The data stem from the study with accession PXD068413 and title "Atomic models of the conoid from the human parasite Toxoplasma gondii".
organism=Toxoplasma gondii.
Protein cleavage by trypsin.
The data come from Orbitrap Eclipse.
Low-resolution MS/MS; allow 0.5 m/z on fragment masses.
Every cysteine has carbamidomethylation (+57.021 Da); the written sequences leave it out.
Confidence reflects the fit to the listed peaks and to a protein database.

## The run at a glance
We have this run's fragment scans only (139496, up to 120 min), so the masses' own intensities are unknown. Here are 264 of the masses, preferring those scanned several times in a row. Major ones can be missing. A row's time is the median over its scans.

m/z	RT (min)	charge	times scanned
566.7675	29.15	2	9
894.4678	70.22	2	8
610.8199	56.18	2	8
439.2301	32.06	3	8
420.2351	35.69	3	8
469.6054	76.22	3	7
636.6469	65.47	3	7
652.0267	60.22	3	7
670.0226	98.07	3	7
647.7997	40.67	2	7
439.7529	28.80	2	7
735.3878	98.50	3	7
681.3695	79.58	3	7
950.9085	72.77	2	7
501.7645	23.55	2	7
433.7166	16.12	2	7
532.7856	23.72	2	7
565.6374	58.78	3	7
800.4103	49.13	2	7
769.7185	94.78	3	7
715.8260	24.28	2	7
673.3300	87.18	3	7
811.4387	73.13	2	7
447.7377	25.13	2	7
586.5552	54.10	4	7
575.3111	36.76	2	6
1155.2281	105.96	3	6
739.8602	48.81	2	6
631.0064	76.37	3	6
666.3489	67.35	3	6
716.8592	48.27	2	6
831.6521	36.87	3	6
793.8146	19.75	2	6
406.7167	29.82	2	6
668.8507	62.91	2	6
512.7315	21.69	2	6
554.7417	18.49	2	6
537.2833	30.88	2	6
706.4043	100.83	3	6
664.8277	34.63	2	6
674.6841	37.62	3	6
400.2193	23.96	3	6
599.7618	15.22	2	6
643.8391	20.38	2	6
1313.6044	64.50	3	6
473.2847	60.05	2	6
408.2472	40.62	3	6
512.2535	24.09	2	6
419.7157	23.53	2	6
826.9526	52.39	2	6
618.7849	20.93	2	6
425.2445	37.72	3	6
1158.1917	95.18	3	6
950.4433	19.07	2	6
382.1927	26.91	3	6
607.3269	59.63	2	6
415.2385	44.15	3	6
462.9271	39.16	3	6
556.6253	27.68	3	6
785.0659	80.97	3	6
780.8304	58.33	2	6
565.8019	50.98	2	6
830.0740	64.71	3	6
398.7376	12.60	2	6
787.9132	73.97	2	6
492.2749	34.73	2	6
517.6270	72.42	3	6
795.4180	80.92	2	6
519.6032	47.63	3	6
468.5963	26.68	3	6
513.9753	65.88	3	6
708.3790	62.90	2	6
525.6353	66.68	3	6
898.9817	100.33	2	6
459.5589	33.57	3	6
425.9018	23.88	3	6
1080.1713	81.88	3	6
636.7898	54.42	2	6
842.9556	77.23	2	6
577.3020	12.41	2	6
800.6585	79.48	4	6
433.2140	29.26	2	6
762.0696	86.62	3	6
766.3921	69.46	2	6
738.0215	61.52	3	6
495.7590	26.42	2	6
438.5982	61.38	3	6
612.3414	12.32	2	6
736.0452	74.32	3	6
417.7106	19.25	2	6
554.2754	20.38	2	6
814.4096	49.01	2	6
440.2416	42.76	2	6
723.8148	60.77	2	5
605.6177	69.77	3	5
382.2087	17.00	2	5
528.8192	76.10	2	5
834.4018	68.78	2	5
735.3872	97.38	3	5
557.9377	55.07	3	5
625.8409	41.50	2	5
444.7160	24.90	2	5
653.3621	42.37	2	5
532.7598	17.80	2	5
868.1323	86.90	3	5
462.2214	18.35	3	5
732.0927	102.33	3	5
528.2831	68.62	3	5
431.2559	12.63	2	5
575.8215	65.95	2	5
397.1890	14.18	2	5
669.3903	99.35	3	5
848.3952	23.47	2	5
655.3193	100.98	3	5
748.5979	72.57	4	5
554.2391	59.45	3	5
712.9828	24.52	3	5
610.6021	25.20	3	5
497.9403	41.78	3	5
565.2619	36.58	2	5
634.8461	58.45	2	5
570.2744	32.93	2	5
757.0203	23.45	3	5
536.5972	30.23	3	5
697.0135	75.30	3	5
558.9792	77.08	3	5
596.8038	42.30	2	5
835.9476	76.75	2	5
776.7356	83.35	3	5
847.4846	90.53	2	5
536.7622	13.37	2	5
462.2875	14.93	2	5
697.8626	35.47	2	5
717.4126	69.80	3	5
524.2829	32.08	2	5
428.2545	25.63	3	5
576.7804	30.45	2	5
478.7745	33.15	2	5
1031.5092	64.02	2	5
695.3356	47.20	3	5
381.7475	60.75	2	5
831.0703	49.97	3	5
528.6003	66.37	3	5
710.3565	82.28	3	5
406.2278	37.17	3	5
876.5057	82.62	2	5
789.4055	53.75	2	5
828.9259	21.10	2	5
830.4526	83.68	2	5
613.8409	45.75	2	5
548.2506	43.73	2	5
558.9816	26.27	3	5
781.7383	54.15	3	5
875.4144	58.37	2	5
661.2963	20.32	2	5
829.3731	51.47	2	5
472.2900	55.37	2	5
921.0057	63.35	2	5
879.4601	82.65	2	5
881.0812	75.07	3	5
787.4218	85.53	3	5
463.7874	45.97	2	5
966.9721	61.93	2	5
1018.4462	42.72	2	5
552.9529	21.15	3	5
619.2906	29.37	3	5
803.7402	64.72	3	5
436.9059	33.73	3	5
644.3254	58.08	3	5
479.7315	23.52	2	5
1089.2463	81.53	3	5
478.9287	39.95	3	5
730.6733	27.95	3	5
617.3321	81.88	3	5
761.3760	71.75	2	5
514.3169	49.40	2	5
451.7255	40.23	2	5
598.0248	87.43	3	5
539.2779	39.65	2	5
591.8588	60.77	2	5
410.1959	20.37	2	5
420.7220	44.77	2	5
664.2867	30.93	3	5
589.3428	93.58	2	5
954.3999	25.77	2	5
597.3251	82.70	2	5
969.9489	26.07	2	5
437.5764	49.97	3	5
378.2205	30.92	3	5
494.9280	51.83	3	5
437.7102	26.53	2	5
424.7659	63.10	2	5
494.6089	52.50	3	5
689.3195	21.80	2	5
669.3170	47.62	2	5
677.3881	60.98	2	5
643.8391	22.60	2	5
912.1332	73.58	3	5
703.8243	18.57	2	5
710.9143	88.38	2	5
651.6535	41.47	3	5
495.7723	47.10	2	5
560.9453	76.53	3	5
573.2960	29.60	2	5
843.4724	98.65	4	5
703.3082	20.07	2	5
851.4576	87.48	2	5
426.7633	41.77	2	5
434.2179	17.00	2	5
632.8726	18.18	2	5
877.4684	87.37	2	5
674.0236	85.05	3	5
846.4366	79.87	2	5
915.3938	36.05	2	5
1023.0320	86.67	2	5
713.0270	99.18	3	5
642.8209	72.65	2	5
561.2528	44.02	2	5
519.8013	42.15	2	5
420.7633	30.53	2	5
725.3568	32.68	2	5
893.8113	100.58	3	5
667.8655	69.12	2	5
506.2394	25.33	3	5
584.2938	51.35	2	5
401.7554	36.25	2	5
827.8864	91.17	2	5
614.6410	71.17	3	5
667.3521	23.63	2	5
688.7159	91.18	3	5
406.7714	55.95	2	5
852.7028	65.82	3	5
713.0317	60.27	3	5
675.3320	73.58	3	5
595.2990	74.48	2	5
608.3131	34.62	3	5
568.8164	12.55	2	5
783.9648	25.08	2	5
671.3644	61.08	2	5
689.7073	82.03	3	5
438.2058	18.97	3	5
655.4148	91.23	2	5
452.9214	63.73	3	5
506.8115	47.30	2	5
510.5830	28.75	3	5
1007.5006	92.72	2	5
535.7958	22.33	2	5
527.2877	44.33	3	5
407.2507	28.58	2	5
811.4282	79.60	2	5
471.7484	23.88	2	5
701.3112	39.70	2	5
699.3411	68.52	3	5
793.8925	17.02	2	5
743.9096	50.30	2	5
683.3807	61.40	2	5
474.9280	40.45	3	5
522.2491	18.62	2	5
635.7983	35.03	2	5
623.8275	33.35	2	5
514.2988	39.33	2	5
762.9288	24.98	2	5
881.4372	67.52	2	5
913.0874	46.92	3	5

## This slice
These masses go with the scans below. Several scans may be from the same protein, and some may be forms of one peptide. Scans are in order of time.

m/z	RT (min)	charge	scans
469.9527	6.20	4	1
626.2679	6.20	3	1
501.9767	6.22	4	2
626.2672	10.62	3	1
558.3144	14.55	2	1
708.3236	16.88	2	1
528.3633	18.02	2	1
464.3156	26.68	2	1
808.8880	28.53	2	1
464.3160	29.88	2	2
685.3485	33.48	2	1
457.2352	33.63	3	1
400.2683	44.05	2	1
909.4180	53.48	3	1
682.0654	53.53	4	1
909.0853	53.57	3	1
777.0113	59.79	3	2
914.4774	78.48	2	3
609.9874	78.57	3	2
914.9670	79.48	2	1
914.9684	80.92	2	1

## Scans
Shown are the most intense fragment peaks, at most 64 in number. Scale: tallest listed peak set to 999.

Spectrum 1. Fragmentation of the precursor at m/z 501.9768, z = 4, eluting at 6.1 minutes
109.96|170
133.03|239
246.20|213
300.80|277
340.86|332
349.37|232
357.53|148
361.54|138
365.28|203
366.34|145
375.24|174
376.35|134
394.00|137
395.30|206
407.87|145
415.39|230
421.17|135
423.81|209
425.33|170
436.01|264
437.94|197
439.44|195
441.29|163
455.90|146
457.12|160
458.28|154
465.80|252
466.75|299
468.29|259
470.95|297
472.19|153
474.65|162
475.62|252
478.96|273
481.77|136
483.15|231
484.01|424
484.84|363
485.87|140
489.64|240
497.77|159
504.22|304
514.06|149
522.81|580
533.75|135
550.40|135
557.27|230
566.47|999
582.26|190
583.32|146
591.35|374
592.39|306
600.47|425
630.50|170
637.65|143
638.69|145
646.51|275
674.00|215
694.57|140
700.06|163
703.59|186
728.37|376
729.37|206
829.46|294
Possible identities:
* KRAEDNCSSQTHSEEAR - 99%
Annotated peaks: immonium H at 109.96; y2 at 246.20; b5^2+ at 300.80; y3 at 375.24; b7^2+ at 437.94; b4-NH3 at 468.29; precursor-H2O^4+ at 497.77; y4 at 504.22; y9^2+ at 522.81; y10^2+ at 566.47; y5 at 591.35; b5 at 600.47; y11^2+ at 646.51; y12^2+ at 703.59; y6 at 728.37; y6 iso1 at 729.37; y7 at 829.46

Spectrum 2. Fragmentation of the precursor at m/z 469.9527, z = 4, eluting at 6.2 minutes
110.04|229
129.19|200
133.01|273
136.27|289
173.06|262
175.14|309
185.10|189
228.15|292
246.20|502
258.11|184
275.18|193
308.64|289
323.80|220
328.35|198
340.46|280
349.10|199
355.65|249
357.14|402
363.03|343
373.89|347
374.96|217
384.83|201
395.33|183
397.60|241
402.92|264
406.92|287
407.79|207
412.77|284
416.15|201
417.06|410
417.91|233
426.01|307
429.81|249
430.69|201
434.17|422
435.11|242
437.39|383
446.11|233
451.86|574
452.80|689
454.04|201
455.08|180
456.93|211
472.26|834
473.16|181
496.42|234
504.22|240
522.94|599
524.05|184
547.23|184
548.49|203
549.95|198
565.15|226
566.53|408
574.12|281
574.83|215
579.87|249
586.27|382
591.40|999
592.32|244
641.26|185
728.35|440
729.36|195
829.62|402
Relative to scan 1, this peptide measures about 128.10 Da lighter. Shared peaks include scan 1's y2, y4, y5, y6, y9^2+ and y10^2+. Moved by the same mass, divided by the ion's charge: that scan's b5 to 472.26 (b4 here), b7^2+ to 373.89 (b6^2+ here).
Possible identities:
* RAEDNCSSQTHSEEAR - 99%
Annotated peaks: immonium H at 110.04; a1 at 129.19; y1 at 175.14; b2 at 228.15; y2 at 246.20; b3 at 357.14; b6^2+ at 373.89; b8-H2O^2+ at 451.86; b4 at 472.26; b4 iso1 at 473.16; y4 at 504.22; y9^2+ at 522.94; y10^2+ at 566.53; b5 at 586.27; y5 at 591.40; y5 iso1 at 592.32; y6 at 728.35; y6 iso1 at 729.36

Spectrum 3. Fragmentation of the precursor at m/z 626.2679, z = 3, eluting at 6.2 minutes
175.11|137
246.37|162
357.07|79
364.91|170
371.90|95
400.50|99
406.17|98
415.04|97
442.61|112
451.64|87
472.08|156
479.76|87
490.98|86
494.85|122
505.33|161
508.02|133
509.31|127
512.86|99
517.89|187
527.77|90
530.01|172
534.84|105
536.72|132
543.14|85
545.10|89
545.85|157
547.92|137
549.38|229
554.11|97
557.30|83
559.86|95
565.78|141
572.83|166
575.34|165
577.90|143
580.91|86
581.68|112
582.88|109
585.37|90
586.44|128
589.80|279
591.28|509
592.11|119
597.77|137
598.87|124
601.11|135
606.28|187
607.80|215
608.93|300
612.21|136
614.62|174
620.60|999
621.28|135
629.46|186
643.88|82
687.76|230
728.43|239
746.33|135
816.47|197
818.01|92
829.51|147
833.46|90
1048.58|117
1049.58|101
The same neutral mass as scan 2, in a different charge state and at about the same time. Recurring here: scan 2's b5, y1, y2, y5 and y6.
Possible identities:
* RAEDNCSSQTHSEEAR - 99%
Annotated peaks: y1 at 175.11; y2 at 246.37; b10^2+ at 575.34; b5 at 586.44; y5 at 591.28; y5 iso1 at 592.11; precursor-H2O^3+ at 620.60; b11^2+ at 643.88; y6 at 728.43; b6 at 746.33; y7 at 829.51; b7 at 833.46; b9 at 1048.58

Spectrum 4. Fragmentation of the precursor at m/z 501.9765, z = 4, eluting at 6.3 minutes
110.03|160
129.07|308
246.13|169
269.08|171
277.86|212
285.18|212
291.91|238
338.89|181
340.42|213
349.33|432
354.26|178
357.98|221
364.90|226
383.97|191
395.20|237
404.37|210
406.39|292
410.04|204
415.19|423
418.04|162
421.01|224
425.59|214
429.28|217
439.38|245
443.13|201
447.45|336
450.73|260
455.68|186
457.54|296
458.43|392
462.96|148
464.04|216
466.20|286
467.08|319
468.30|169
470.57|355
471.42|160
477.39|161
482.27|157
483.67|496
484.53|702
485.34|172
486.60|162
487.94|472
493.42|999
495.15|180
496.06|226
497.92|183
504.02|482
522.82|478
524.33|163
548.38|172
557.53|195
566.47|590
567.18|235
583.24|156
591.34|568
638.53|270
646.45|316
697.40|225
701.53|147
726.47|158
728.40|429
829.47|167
The same precursor as scan 1 and at about the same time. Recurring here: scan 1's y2, y4, y5, y6, y7, y9^2+, y10^2+ and y11^2+.
Possible identities:
* KRAEDNCSSQTHSEEAR - 99%
Annotated peaks: immonium H at 110.03; y2 at 246.13; b2 at 285.18; y6^2+ at 364.90; y7^2+ at 415.19; y4 at 504.02; y9^2+ at 522.82; y10^2+ at 566.47; y5 at 591.34; y11^2+ at 646.45; b6-NH3 at 697.40; y6 at 728.40; y7 at 829.47

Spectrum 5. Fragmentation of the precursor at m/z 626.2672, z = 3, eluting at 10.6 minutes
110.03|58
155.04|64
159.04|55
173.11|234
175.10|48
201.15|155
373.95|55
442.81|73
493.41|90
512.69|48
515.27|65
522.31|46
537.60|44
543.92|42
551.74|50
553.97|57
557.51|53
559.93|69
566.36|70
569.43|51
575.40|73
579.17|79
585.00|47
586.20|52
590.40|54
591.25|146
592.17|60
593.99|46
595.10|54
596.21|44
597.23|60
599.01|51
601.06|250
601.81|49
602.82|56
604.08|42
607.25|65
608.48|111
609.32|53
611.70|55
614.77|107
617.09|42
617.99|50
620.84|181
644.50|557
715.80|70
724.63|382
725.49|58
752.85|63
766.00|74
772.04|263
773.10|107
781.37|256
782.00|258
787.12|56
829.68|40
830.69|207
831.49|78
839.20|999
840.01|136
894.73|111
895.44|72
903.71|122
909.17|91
Possible identities:
* AEDNCSSQTHSEEARR - 99%
Annotated peaks: immonium H at 110.03; a2 at 173.11; y1 at 175.10; b2 at 201.15; y8^2+ at 493.41; y10^2+ at 601.06; y11^2+ at 644.50; y12^2+ at 724.63; y13^2+ at 781.37; y14^2+ at 839.20; y15^2+ at 903.71

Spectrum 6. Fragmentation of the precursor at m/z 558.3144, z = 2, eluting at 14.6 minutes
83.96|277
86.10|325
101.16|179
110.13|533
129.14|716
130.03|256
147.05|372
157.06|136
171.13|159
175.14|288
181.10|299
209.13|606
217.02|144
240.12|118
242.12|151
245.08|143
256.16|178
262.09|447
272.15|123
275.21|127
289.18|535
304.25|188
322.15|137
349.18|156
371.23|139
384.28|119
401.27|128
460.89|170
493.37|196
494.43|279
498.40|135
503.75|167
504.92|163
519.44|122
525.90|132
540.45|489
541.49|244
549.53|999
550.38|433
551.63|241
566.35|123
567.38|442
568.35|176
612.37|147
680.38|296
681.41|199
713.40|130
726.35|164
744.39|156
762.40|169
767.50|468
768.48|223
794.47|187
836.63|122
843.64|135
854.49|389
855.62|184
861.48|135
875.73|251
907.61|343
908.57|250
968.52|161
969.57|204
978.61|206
Possible identities:
* HAILDYQKK - 99%
Annotated peaks: immonium L/I at 86.10; y1-H2O at 129.14; y1 at 147.05; a2 at 181.10; b2 at 209.13; y2 at 275.21; b3-H2O at 304.25; b3 at 322.15; precursor-H2O^2+ at 549.53; y4 at 566.35; b6 at 713.40; y6 at 794.47; y7 at 907.61; y7 iso1 at 908.57; b8 at 969.57; y8 at 978.61

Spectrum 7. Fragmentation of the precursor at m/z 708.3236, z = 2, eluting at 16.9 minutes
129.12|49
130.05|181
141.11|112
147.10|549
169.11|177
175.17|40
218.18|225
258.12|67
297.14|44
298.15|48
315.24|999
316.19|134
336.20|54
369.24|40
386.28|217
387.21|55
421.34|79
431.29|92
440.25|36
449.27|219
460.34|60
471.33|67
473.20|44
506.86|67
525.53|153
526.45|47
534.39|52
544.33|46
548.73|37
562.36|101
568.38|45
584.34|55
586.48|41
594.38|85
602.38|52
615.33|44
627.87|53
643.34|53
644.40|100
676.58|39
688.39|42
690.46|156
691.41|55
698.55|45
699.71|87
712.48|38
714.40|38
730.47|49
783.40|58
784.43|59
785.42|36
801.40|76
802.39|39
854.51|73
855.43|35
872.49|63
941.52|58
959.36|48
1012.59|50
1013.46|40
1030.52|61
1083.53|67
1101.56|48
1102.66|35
Possible identities:
* SAGEQEQAASAAPAQ - 99%
Annotated peaks: y1-H2O at 129.12; y1-NH3 at 130.05; b2-H2O at 141.11; y1 at 147.10; y2 at 218.18; y3-H2O at 297.14; y3-NH3 at 298.15; y3 at 315.24; y4-NH3 at 369.24; y4 at 386.28; y4 iso1 at 387.21; y5-NH3 at 440.25; b5 at 473.20; y6 at 544.33; b6-H2O at 584.34; b6 at 602.38; y7 at 615.33; precursor-H2O^2+ at 699.71; b7 at 730.47; b8-H2O at 783.40; b8-NH3 at 784.43; b8-NH3 iso1 at 785.42; b8 at 801.40; b8 iso1 at 802.39; b9-H2O at 854.51; b9 at 872.49; b10-H2O at 941.52; b11-H2O at 1012.59; b11 at 1030.52; b12-H2O at 1083.53; b12 at 1101.56; b12 iso1 at 1102.66

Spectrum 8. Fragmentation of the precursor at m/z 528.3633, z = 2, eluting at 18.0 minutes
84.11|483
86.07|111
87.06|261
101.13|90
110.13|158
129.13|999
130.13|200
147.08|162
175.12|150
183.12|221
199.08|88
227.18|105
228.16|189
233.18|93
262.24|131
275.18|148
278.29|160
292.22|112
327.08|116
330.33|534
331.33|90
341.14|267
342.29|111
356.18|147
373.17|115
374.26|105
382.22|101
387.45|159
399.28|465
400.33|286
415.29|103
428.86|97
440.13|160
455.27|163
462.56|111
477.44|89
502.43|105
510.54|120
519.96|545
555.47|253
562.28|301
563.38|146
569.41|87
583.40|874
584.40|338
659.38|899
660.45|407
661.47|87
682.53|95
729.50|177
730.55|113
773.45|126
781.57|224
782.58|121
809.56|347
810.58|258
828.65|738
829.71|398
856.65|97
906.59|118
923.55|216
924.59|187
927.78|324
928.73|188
Possible identities:
* KVVLEIVKK - 99%
Annotated peaks: immonium L/I at 86.07; a1 at 101.13; y1-H2O at 129.13; y1 at 147.08; b2 at 228.16; y2 at 275.18; b5 at 569.41; b6 at 682.53; y6 at 729.50; b7 at 781.57; b7 iso1 at 782.58; y7 at 828.65; y7 iso1 at 829.71; y8 at 927.78; y8 iso1 at 928.73

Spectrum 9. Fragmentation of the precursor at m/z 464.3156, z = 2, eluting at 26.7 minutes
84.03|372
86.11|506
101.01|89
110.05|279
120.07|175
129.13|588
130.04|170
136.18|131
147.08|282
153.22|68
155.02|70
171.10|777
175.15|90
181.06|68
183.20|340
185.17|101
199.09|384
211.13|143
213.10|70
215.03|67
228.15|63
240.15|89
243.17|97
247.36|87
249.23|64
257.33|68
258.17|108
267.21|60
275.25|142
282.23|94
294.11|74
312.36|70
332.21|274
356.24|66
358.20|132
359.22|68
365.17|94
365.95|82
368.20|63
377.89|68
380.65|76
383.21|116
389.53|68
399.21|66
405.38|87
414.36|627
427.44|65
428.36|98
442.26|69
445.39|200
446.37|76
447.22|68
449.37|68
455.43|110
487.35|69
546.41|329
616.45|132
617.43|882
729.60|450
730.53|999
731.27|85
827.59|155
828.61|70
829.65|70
Compared with scan 8, this peptide measures about 128.10 Da lighter. The peaks in common include that scan's y1, y2 and y6.
Possible identities:
* VVLEIVKK - 99%
Annotated peaks: immonium L/I at 86.11; y1-H2O at 129.13; y1 at 147.08; a2 at 171.10; b2-H2O at 181.06; b2 at 199.09; y2-H2O at 257.33; y2-NH3 at 258.17; y2 at 275.25; b3-H2O at 294.11; b3 at 312.36; precursor-H2O^2+ at 455.43; y4 at 487.35; y5 at 616.45; y6 at 729.60

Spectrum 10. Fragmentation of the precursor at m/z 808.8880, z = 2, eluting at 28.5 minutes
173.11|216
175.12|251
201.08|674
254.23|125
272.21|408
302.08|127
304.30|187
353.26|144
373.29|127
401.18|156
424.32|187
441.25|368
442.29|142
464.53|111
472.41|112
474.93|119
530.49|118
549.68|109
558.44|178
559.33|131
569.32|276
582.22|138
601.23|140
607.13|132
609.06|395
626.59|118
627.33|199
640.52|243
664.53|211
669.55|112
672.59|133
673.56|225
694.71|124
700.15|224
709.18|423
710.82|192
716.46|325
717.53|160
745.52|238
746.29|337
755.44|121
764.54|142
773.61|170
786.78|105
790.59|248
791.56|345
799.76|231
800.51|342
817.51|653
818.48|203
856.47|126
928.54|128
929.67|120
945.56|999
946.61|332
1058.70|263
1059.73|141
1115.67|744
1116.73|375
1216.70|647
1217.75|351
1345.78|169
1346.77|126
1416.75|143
Possible identities:
* AEAETGLQTFQHER - 99%
Annotated peaks: a2 at 173.11; y1 at 175.12; b2 at 201.08; b3-H2O at 254.23; b3 at 272.21; y2 at 304.30; a4 at 373.29; b4 at 401.18; y3-NH3 at 424.32; y3 at 441.25; y3 iso1 at 442.29; y9^2+ at 558.44; b6 at 559.33; y4 at 569.32; y10^2+ at 609.06; y11-H2O^2+ at 664.53; y11^2+ at 673.56; y12^2+ at 709.18; y5 at 716.46; y5 iso1 at 717.53; y13^2+ at 773.61; y6 at 817.51; y6 iso1 at 818.48; y7-NH3 at 928.54; y7 at 945.56; y7 iso1 at 946.61; y8 at 1058.70; y8 iso1 at 1059.73; y9 at 1115.67; y9 iso1 at 1116.73; y10 at 1216.70; y10 iso1 at 1217.75; y11 at 1345.78; y11 iso1 at 1346.77; y12 at 1416.75

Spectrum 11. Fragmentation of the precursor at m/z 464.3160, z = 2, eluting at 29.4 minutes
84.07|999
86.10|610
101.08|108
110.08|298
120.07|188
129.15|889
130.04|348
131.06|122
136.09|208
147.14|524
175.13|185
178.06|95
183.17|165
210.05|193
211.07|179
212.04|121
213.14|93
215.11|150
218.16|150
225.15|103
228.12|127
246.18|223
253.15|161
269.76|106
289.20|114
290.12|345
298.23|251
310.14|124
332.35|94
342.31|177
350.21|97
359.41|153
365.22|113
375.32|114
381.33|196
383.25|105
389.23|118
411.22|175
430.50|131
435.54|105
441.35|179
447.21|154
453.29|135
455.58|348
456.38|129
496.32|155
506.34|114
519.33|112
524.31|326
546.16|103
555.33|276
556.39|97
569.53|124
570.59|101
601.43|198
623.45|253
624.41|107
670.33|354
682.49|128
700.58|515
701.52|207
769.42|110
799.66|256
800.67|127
Compared with scan 8, this peptide measures about 128.09 Da lighter. The peaks in common include that scan's b2, b6 and y1. Moved by the same mass: that scan's y6 to 601.43 (y5 here), y7 to 700.58 (y6 here), y8 to 799.66 (y7 here).
Possible identities:
* KVVLEIVK - 99%
Annotated peaks: immonium L/I at 86.10; a1 at 101.08; y1-H2O at 129.15; y1 at 147.14; b2 at 228.12; y2 at 246.18; y3 at 359.41; precursor-H2O^2+ at 455.58; y5 at 601.43; b6 at 682.49; y6 at 700.58; y6 iso1 at 701.52; y7 at 799.66; y7 iso1 at 800.67

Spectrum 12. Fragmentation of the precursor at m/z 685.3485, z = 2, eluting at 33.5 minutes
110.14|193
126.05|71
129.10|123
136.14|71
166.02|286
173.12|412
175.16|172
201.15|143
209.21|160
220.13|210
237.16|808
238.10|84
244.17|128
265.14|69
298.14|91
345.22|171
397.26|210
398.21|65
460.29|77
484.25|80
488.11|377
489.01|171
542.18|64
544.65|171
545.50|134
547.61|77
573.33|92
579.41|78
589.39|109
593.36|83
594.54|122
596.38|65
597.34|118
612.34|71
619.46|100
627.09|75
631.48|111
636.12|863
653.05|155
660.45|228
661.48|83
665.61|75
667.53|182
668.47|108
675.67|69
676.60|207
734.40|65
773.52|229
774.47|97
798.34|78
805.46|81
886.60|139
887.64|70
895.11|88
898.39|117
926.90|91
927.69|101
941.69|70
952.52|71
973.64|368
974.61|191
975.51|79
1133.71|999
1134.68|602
Possible identities:
* VHCSLLAEDAVR - 99%
Annotated peaks: immonium H at 110.14; y1 at 175.16; a2 at 209.21; b2 at 237.16; y3 at 345.22; b3 at 397.26; b3 iso1 at 398.21; y4 at 460.29; b4 at 484.25; b5-H2O at 579.41; y5 at 589.39; b5 at 597.34; y11-H2O^2+ at 627.09; y11^2+ at 636.12; y6 at 660.45; y6 iso1 at 661.48; precursor-H2O^2+ at 676.60; y7 at 773.52; y7 iso1 at 774.47; y8 at 886.60; y8 iso1 at 887.64; y9 at 973.64; y9 iso1 at 974.61; y10 at 1133.71; y10 iso1 at 1134.68

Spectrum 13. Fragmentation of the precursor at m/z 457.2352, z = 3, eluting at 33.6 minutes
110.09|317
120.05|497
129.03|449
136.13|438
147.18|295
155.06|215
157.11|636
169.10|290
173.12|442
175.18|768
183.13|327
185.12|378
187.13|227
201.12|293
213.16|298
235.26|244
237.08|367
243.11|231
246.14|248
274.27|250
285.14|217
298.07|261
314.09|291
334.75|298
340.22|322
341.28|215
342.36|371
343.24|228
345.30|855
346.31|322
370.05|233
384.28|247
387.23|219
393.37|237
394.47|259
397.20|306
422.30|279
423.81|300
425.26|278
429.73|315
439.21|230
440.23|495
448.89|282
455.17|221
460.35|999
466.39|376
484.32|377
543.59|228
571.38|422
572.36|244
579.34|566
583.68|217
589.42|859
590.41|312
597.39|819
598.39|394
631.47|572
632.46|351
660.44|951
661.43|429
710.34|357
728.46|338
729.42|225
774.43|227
Same neutral mass as scan 12, in a different charge state and at about the same time. The peaks in common include scan 12's b3, b4, b5, y1, y3, y4, y5 and y6.
Possible identities:
* VHCSLLAEDAVR - 99%
Annotated peaks: immonium H at 110.09; y1 at 175.18; y2 at 274.27; y3 at 345.30; y7^2+ at 387.23; b3 at 397.20; y4 at 460.35; b4 at 484.32; b5-H2O at 579.34; y5 at 589.42; y5 iso1 at 590.41; b5 at 597.39; y6 at 660.44; y6 iso1 at 661.43

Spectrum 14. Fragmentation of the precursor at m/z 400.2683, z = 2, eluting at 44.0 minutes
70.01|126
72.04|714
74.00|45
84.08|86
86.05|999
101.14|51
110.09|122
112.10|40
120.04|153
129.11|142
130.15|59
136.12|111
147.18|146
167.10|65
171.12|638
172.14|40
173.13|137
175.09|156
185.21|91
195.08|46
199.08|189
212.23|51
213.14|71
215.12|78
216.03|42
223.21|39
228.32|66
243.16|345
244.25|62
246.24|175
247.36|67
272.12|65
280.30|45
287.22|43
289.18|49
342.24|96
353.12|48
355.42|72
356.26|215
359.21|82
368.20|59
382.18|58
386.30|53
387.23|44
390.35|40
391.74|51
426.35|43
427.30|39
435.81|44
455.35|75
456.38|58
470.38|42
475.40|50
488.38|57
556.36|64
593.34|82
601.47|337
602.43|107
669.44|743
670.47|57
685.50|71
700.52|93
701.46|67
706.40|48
Relative to scan 9, the neutral mass is about 128.09 Da lighter. Shared peaks include scan 9's b2 and y1. Moved by the same mass: scan 9's y4 to 359.21 (y3 here), y5 to 488.38 (y4 here), y6 to 601.47 (y5 here).
Possible identities:
* VVLEIVK - 99%
Annotated peaks: immonium L/I at 86.05; y1-H2O at 129.11; y1 at 147.18; a2 at 171.12; b2 at 199.08; y2-H2O at 228.32; y2 at 246.24; y3 at 359.21; y4-H2O at 470.38; y4 at 488.38; y5 at 601.47; y5 iso1 at 602.43; y6 at 700.52

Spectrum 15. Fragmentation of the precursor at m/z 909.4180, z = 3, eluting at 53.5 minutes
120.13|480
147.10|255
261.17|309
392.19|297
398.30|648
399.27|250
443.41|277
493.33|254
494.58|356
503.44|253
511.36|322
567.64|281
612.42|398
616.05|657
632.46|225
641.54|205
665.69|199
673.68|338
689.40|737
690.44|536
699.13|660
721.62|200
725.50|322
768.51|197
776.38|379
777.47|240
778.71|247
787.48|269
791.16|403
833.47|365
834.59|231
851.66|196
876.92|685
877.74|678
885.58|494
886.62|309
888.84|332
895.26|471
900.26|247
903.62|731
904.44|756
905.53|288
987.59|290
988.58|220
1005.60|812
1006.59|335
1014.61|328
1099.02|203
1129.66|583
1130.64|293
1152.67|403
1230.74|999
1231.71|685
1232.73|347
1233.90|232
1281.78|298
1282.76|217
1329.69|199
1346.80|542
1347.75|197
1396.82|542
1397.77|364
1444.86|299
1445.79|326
Possible identities:
* SRDTTQSGATFEDVTDECLTLHNK isolated at M+1 - 99%
Annotated peaks: immonium F at 120.13; y1 at 147.10; y2 at 261.17; y3 at 398.30; y3 iso1 at 399.27; y7^2+ or b4-NH3 at 443.41; y4-H2O at 493.33; b10^2+ at 503.44; y4 at 511.36; y5 at 612.42; y10^2+ at 616.05; b12-H2O^2+ at 632.46; b12^2+ at 641.54; y11^2+ at 665.69; b6 at 689.40; b13^2+ at 699.13; y6 at 725.50; b7 at 776.38; b7 iso1 at 777.47; y13^2+ at 787.48; b8 at 833.47; b8 iso1 at 834.59; y7 at 885.58; y7 iso1 at 886.62; b9 at 904.44; b9 iso1 at 905.53; b10-H2O at 987.59; b10 at 1005.60; b10 iso1 at 1006.59; y8 at 1014.61; b20-H2O^2+ at 1099.02; y9 at 1129.66; y9 iso1 at 1130.64; b11 at 1152.67; y10 at 1230.74; y10 iso1 at 1231.71; y11 at 1329.69; b13 at 1396.82; b13 iso1 at 1397.77; y12 at 1444.86; y12 iso1 at 1445.79

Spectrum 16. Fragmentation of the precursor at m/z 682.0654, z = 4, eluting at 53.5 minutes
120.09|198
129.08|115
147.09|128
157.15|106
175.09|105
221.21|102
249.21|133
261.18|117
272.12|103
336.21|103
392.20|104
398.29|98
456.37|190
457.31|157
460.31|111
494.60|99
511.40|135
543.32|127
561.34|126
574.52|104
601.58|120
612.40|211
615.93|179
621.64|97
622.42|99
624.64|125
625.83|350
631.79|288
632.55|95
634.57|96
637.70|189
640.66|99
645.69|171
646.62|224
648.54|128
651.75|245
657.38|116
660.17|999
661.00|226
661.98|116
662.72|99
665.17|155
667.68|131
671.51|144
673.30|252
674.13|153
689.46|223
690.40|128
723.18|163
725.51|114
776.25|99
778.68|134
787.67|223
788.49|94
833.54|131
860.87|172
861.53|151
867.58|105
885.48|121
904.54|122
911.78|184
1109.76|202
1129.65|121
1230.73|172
Possible identities:
* SRDTTQSGATFEDVTDECLTLHNK - 99%
Annotated peaks: immonium F at 120.09; y1 at 147.09; y2 at 261.18; y3 at 398.29; b4 at 460.31; y4 at 511.40; b5-H2O at 543.32; b5 at 561.34; y5 at 612.40; y10^2+ at 615.93; y16-H2O^3+ at 625.83; b6-H2O at 671.51; b6 at 689.46; b6 iso1 at 690.40; y12^2+ at 723.18; y6 at 725.51; y13^2+ at 787.67; b8 at 833.54; y14^2+ or b23^3+ at 860.87; y7-H2O at 867.58; y7 at 885.48; b9 at 904.54; y15^2+ at 911.78; y9 at 1129.65; y10 at 1230.73

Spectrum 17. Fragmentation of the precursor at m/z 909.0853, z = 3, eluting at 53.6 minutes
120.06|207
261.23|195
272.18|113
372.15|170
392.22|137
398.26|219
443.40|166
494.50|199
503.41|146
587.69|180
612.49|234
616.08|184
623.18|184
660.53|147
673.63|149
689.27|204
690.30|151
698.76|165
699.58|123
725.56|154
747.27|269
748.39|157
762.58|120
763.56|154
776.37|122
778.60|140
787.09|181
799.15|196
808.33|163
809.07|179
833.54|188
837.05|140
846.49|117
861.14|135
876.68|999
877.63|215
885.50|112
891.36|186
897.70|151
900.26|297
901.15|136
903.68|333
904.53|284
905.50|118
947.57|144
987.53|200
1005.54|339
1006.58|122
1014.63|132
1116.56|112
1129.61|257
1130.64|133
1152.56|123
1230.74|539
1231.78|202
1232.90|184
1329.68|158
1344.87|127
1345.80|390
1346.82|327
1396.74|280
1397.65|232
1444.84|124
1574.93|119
Same neutral mass as scan 16, in a different charge state and at about the same time. Recurring here: scan 16's y2, y3, y5, y6, y7, y9, y10 and y10^2+.
Possible identities:
* SRDTTQSGATFEDVTDECLTLHNK - 99%
Annotated peaks: immonium F at 120.06; y2 at 261.23; y3 at 398.26; b10^2+ at 503.41; y5 at 612.49; y10^2+ at 616.08; b6 at 689.27; b13^2+ at 698.76; y6 at 725.56; b7 at 776.37; y13-H2O^2+ at 778.60; b15^2+ at 799.15; b8 at 833.54; y14^2+ at 861.14; y7 at 885.50; b10-H2O at 987.53; b10 at 1005.54; b10 iso1 at 1006.58; y8 at 1014.63; y9 at 1129.61; y9 iso1 at 1130.64; b11 at 1152.56; y10 at 1230.74; y10 iso1 at 1231.78; y11 at 1329.68; b13 at 1396.74; b13 iso1 at 1397.65; y12 at 1444.84

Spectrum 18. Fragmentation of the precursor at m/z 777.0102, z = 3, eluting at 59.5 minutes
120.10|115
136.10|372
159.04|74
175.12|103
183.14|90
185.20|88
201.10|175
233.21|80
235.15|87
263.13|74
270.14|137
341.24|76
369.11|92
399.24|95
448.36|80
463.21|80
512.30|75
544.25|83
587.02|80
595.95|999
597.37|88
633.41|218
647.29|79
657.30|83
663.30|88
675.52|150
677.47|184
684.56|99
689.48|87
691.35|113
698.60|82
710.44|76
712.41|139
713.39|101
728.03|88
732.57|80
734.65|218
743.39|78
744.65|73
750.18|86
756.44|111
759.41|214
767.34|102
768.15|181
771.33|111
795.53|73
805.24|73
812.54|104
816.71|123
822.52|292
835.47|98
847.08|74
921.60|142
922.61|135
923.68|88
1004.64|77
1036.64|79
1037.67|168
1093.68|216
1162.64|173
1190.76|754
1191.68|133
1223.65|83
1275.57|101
Possible identities:
* GAIGHFTQM[+15.9949]M[+15.9949]WDSTTGLGCAR - 99%
Annotated peaks: immonium F at 120.10; y1 at 175.12; y4 at 463.21; y6 at 633.41; b7 at 684.56; y19^3+ or y7 at 734.65; y13^2+ at 759.41; precursor-H2O^3+ at 771.33; b8-NH3 at 795.53; b8 at 812.54; y8 at 835.47; y9 at 922.61; y9 iso1 at 923.68; y10 at 1037.67; y11 at 1223.65

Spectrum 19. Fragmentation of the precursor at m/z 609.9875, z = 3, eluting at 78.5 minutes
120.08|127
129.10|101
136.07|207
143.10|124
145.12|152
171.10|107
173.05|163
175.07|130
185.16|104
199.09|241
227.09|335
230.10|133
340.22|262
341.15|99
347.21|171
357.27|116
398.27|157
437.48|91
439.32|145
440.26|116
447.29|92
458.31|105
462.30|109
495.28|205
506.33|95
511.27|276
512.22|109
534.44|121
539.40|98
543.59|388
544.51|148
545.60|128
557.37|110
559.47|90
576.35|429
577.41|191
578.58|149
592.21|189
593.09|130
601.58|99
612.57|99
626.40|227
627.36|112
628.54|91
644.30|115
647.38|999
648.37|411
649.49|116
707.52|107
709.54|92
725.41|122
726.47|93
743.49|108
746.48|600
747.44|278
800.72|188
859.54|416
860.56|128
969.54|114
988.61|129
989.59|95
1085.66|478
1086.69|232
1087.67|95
Possible identities:
* TAGLDVSVPELVANDTAR - 99%
Annotated peaks: a2 at 145.12; y1 at 175.07; b3 at 230.10; y3 at 347.21; b5 at 458.31; y4 at 462.30; y10^2+ at 543.59; b6 at 557.37; y5 at 576.35; y5 iso1 at 577.41; b7-H2O at 626.40; b7-H2O iso1 at 627.36; b7 at 644.30; y6 at 647.38; y6 iso1 at 648.37; b8-H2O at 725.41; b8 or y14^2+ at 743.49; y7 at 746.48; y7 iso1 at 747.44; y8 at 859.54; y8 iso1 at 860.56; b10 at 969.54; y9 at 988.61; y9 iso1 at 989.59; y10 at 1085.66; y10 iso1 at 1086.69

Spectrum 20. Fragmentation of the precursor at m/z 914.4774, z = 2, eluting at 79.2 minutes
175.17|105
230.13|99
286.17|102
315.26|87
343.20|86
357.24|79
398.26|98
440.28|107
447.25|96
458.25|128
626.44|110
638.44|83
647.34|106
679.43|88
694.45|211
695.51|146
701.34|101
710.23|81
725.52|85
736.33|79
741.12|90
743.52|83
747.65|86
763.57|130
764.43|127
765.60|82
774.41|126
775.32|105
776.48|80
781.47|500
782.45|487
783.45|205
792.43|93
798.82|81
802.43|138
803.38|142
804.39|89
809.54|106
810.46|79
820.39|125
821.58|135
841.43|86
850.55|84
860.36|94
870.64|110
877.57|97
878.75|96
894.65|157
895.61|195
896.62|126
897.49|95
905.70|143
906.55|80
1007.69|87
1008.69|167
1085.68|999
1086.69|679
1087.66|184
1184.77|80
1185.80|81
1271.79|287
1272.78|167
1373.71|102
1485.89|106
The same neutral mass as scan 19, at another charge. Recurring here: that scan's b3, b5, y1, y6 and y10.
Possible identities:
* TAGLDVSVPELVANDTAR - 90%
Annotated peaks: y1 at 175.17; b3 at 230.13; a4 at 315.26; b4 at 343.20; b5-H2O at 440.28; b5 at 458.25; b7-H2O at 626.44; y6 at 647.34; b8-H2O at 725.52; b8 at 743.52; precursor-H2O^2+ at 905.70; y10 at 1085.68; y10 iso1 at 1086.69; y11 at 1184.77; y12 at 1271.79; y12 iso1 at 1272.78; y14 at 1485.89

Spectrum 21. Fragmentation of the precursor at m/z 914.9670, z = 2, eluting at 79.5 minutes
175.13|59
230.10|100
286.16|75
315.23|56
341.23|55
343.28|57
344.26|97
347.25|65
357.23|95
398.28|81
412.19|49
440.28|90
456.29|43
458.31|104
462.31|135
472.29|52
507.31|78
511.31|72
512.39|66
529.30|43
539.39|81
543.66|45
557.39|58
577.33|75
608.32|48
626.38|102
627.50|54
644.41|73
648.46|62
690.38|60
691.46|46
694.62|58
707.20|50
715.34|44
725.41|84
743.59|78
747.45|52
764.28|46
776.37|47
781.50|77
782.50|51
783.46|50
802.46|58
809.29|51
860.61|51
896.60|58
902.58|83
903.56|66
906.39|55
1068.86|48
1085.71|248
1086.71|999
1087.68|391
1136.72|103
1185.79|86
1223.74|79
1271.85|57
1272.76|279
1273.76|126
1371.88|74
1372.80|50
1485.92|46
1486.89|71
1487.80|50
Against scan 19, this peptide measures about 0.98 Da heavier. The peaks in common include scan 19's b3, b5, b6, b7, y1, y3 and y4.
Possible identities:
* TAGLDVSVPELVAN[+0.9840]DTAR - 98%
Annotated peaks: y1 at 175.13; b3 at 230.10; a4 at 315.23; b4 at 343.28; y3 at 347.25; b5-H2O at 440.28; b5 at 458.31; y4 at 462.31; a6 at 529.30; b6-H2O at 539.39; b6 at 557.39; y5 at 577.33; b7-H2O at 626.38; b7-H2O iso1 at 627.50; b7 at 644.41; y6 at 648.46; b8-H2O at 725.41; b8 at 743.59; y7 at 747.45; y8 at 860.61; y10 at 1086.71; y10 iso1 at 1087.68; y11 at 1185.79; y12 at 1272.76; y12 iso1 at 1273.76; y13 at 1371.88; y13 iso1 at 1372.80; y14 at 1486.89; y14 iso1 at 1487.80

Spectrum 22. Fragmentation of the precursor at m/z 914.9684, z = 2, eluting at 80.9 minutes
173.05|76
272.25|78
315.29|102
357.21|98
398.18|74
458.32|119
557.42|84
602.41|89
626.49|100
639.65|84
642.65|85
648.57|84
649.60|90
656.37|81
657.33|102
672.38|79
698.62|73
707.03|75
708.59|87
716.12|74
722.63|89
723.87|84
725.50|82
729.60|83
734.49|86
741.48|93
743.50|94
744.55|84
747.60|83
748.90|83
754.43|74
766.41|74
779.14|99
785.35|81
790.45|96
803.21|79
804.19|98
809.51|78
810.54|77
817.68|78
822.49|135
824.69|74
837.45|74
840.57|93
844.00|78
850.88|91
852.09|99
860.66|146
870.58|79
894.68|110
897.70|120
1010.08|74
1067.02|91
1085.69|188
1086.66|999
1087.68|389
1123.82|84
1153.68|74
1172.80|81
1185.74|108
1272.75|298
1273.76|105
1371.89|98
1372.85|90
The same precursor as scan 21. Recurring here: scan 21's b6, b8, y7, y8, y10, y11, y12 and y13.
Possible identities:
* TAGLDVSVPELVAN[+0.9840]DTAR - 80%
Annotated peaks: b2 at 173.05; a4 at 315.29; b5 at 458.32; b6 at 557.42; b7-H2O at 626.49; b8-H2O at 725.50; b8 at 743.50; y7 at 747.60; b9-H2O at 822.49; b9 at 840.57; y8 at 860.66; y10 at 1086.66; y10 iso1 at 1087.68; a12 at 1153.68; y11 at 1185.74; y12 at 1272.75; y12 iso1 at 1273.76; y13 at 1371.89; y13 iso1 at 1372.85

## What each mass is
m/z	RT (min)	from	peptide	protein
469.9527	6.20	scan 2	RAEDNCSSQTHSEEAR	SCP family extracellular subfamily protein (A0A125YJB6)
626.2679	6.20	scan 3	RAEDNCSSQTHSEEAR	SCP family extracellular subfamily protein (A0A125YJB6)
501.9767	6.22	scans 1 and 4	KRAEDNCSSQTHSEEAR	SCP family extracellular subfamily protein (A0A125YJB6)
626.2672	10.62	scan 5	AEDNCSSQTHSEEARR	SCP family extracellular subfamily protein (A0A125YJB6)
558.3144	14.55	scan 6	HAILDYQKK	ISCU
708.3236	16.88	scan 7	SAGEQEQAASAAPAQ	ISCU
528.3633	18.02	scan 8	KVVLEIVKK	SCP family extracellular subfamily protein (A0A125YJB6)
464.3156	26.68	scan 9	VVLEIVKK	SCP family extracellular subfamily protein (A0A125YJB6)
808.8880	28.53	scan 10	AEAETGLQTFQHER	SCP family extracellular subfamily protein (A0A125YJB6)
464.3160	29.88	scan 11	KVVLEIVK	SCP family extracellular subfamily protein (A0A125YJB6)
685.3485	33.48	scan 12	VHCSLLAEDAVR	ISCU
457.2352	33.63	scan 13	VHCSLLAEDAVR	ISCU
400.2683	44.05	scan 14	VVLEIVK	SCP family extracellular subfamily protein (A0A125YJB6)
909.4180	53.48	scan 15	SRDTTQSGATFEDVTDECLTLHNK isolated at M+1	SCP family extracellular subfamily protein (A0A125YJB6)
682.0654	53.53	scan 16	SRDTTQSGATFEDVTDECLTLHNK	SCP family extracellular subfamily protein (A0A125YJB6)
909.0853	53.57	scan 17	SRDTTQSGATFEDVTDECLTLHNK	SCP family extracellular subfamily protein (A0A125YJB6)
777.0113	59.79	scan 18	GAIGHFTQM[+15.9949]M[+15.9949]WDSTTGLGCAR	SCP family extracellular subfamily protein (A0A125YJB6)
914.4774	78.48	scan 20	TAGLDVSVPELVANDTAR	SCP family extracellular subfamily protein (A0A125YJB6)
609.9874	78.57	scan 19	TAGLDVSVPELVANDTAR	SCP family extracellular subfamily protein (A0A125YJB6)
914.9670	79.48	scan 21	TAGLDVSVPELVAN[+0.9840]DTAR	SCP family extracellular subfamily protein (A0A125YJB6)
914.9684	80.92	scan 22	TAGLDVSVPELVAN[+0.9840]DTAR (uncertain)	SCP family extracellular subfamily protein (A0A125YJB6), if the peptide is right

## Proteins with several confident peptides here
- Scans 1, 2, 3, 4, 5, 8, 9, 10, 11, 14, 15, 16, 17, 18, 19, 20 and 21: 11 peptides of SCP family extracellular subfamily protein (TGME49_239890, A0A125YJB6). These scans cover residues 34-71, 74-117 and 159-179 of its 246 residues. Scan 22 may belong here too.
- Scans 6, 7, 12 and 13: 3 peptides of Iron-sulfur cluster protein ISCU (ISCU, S8G4K4). These scans cover residues 170-190 and 205-219 of its 219 residues.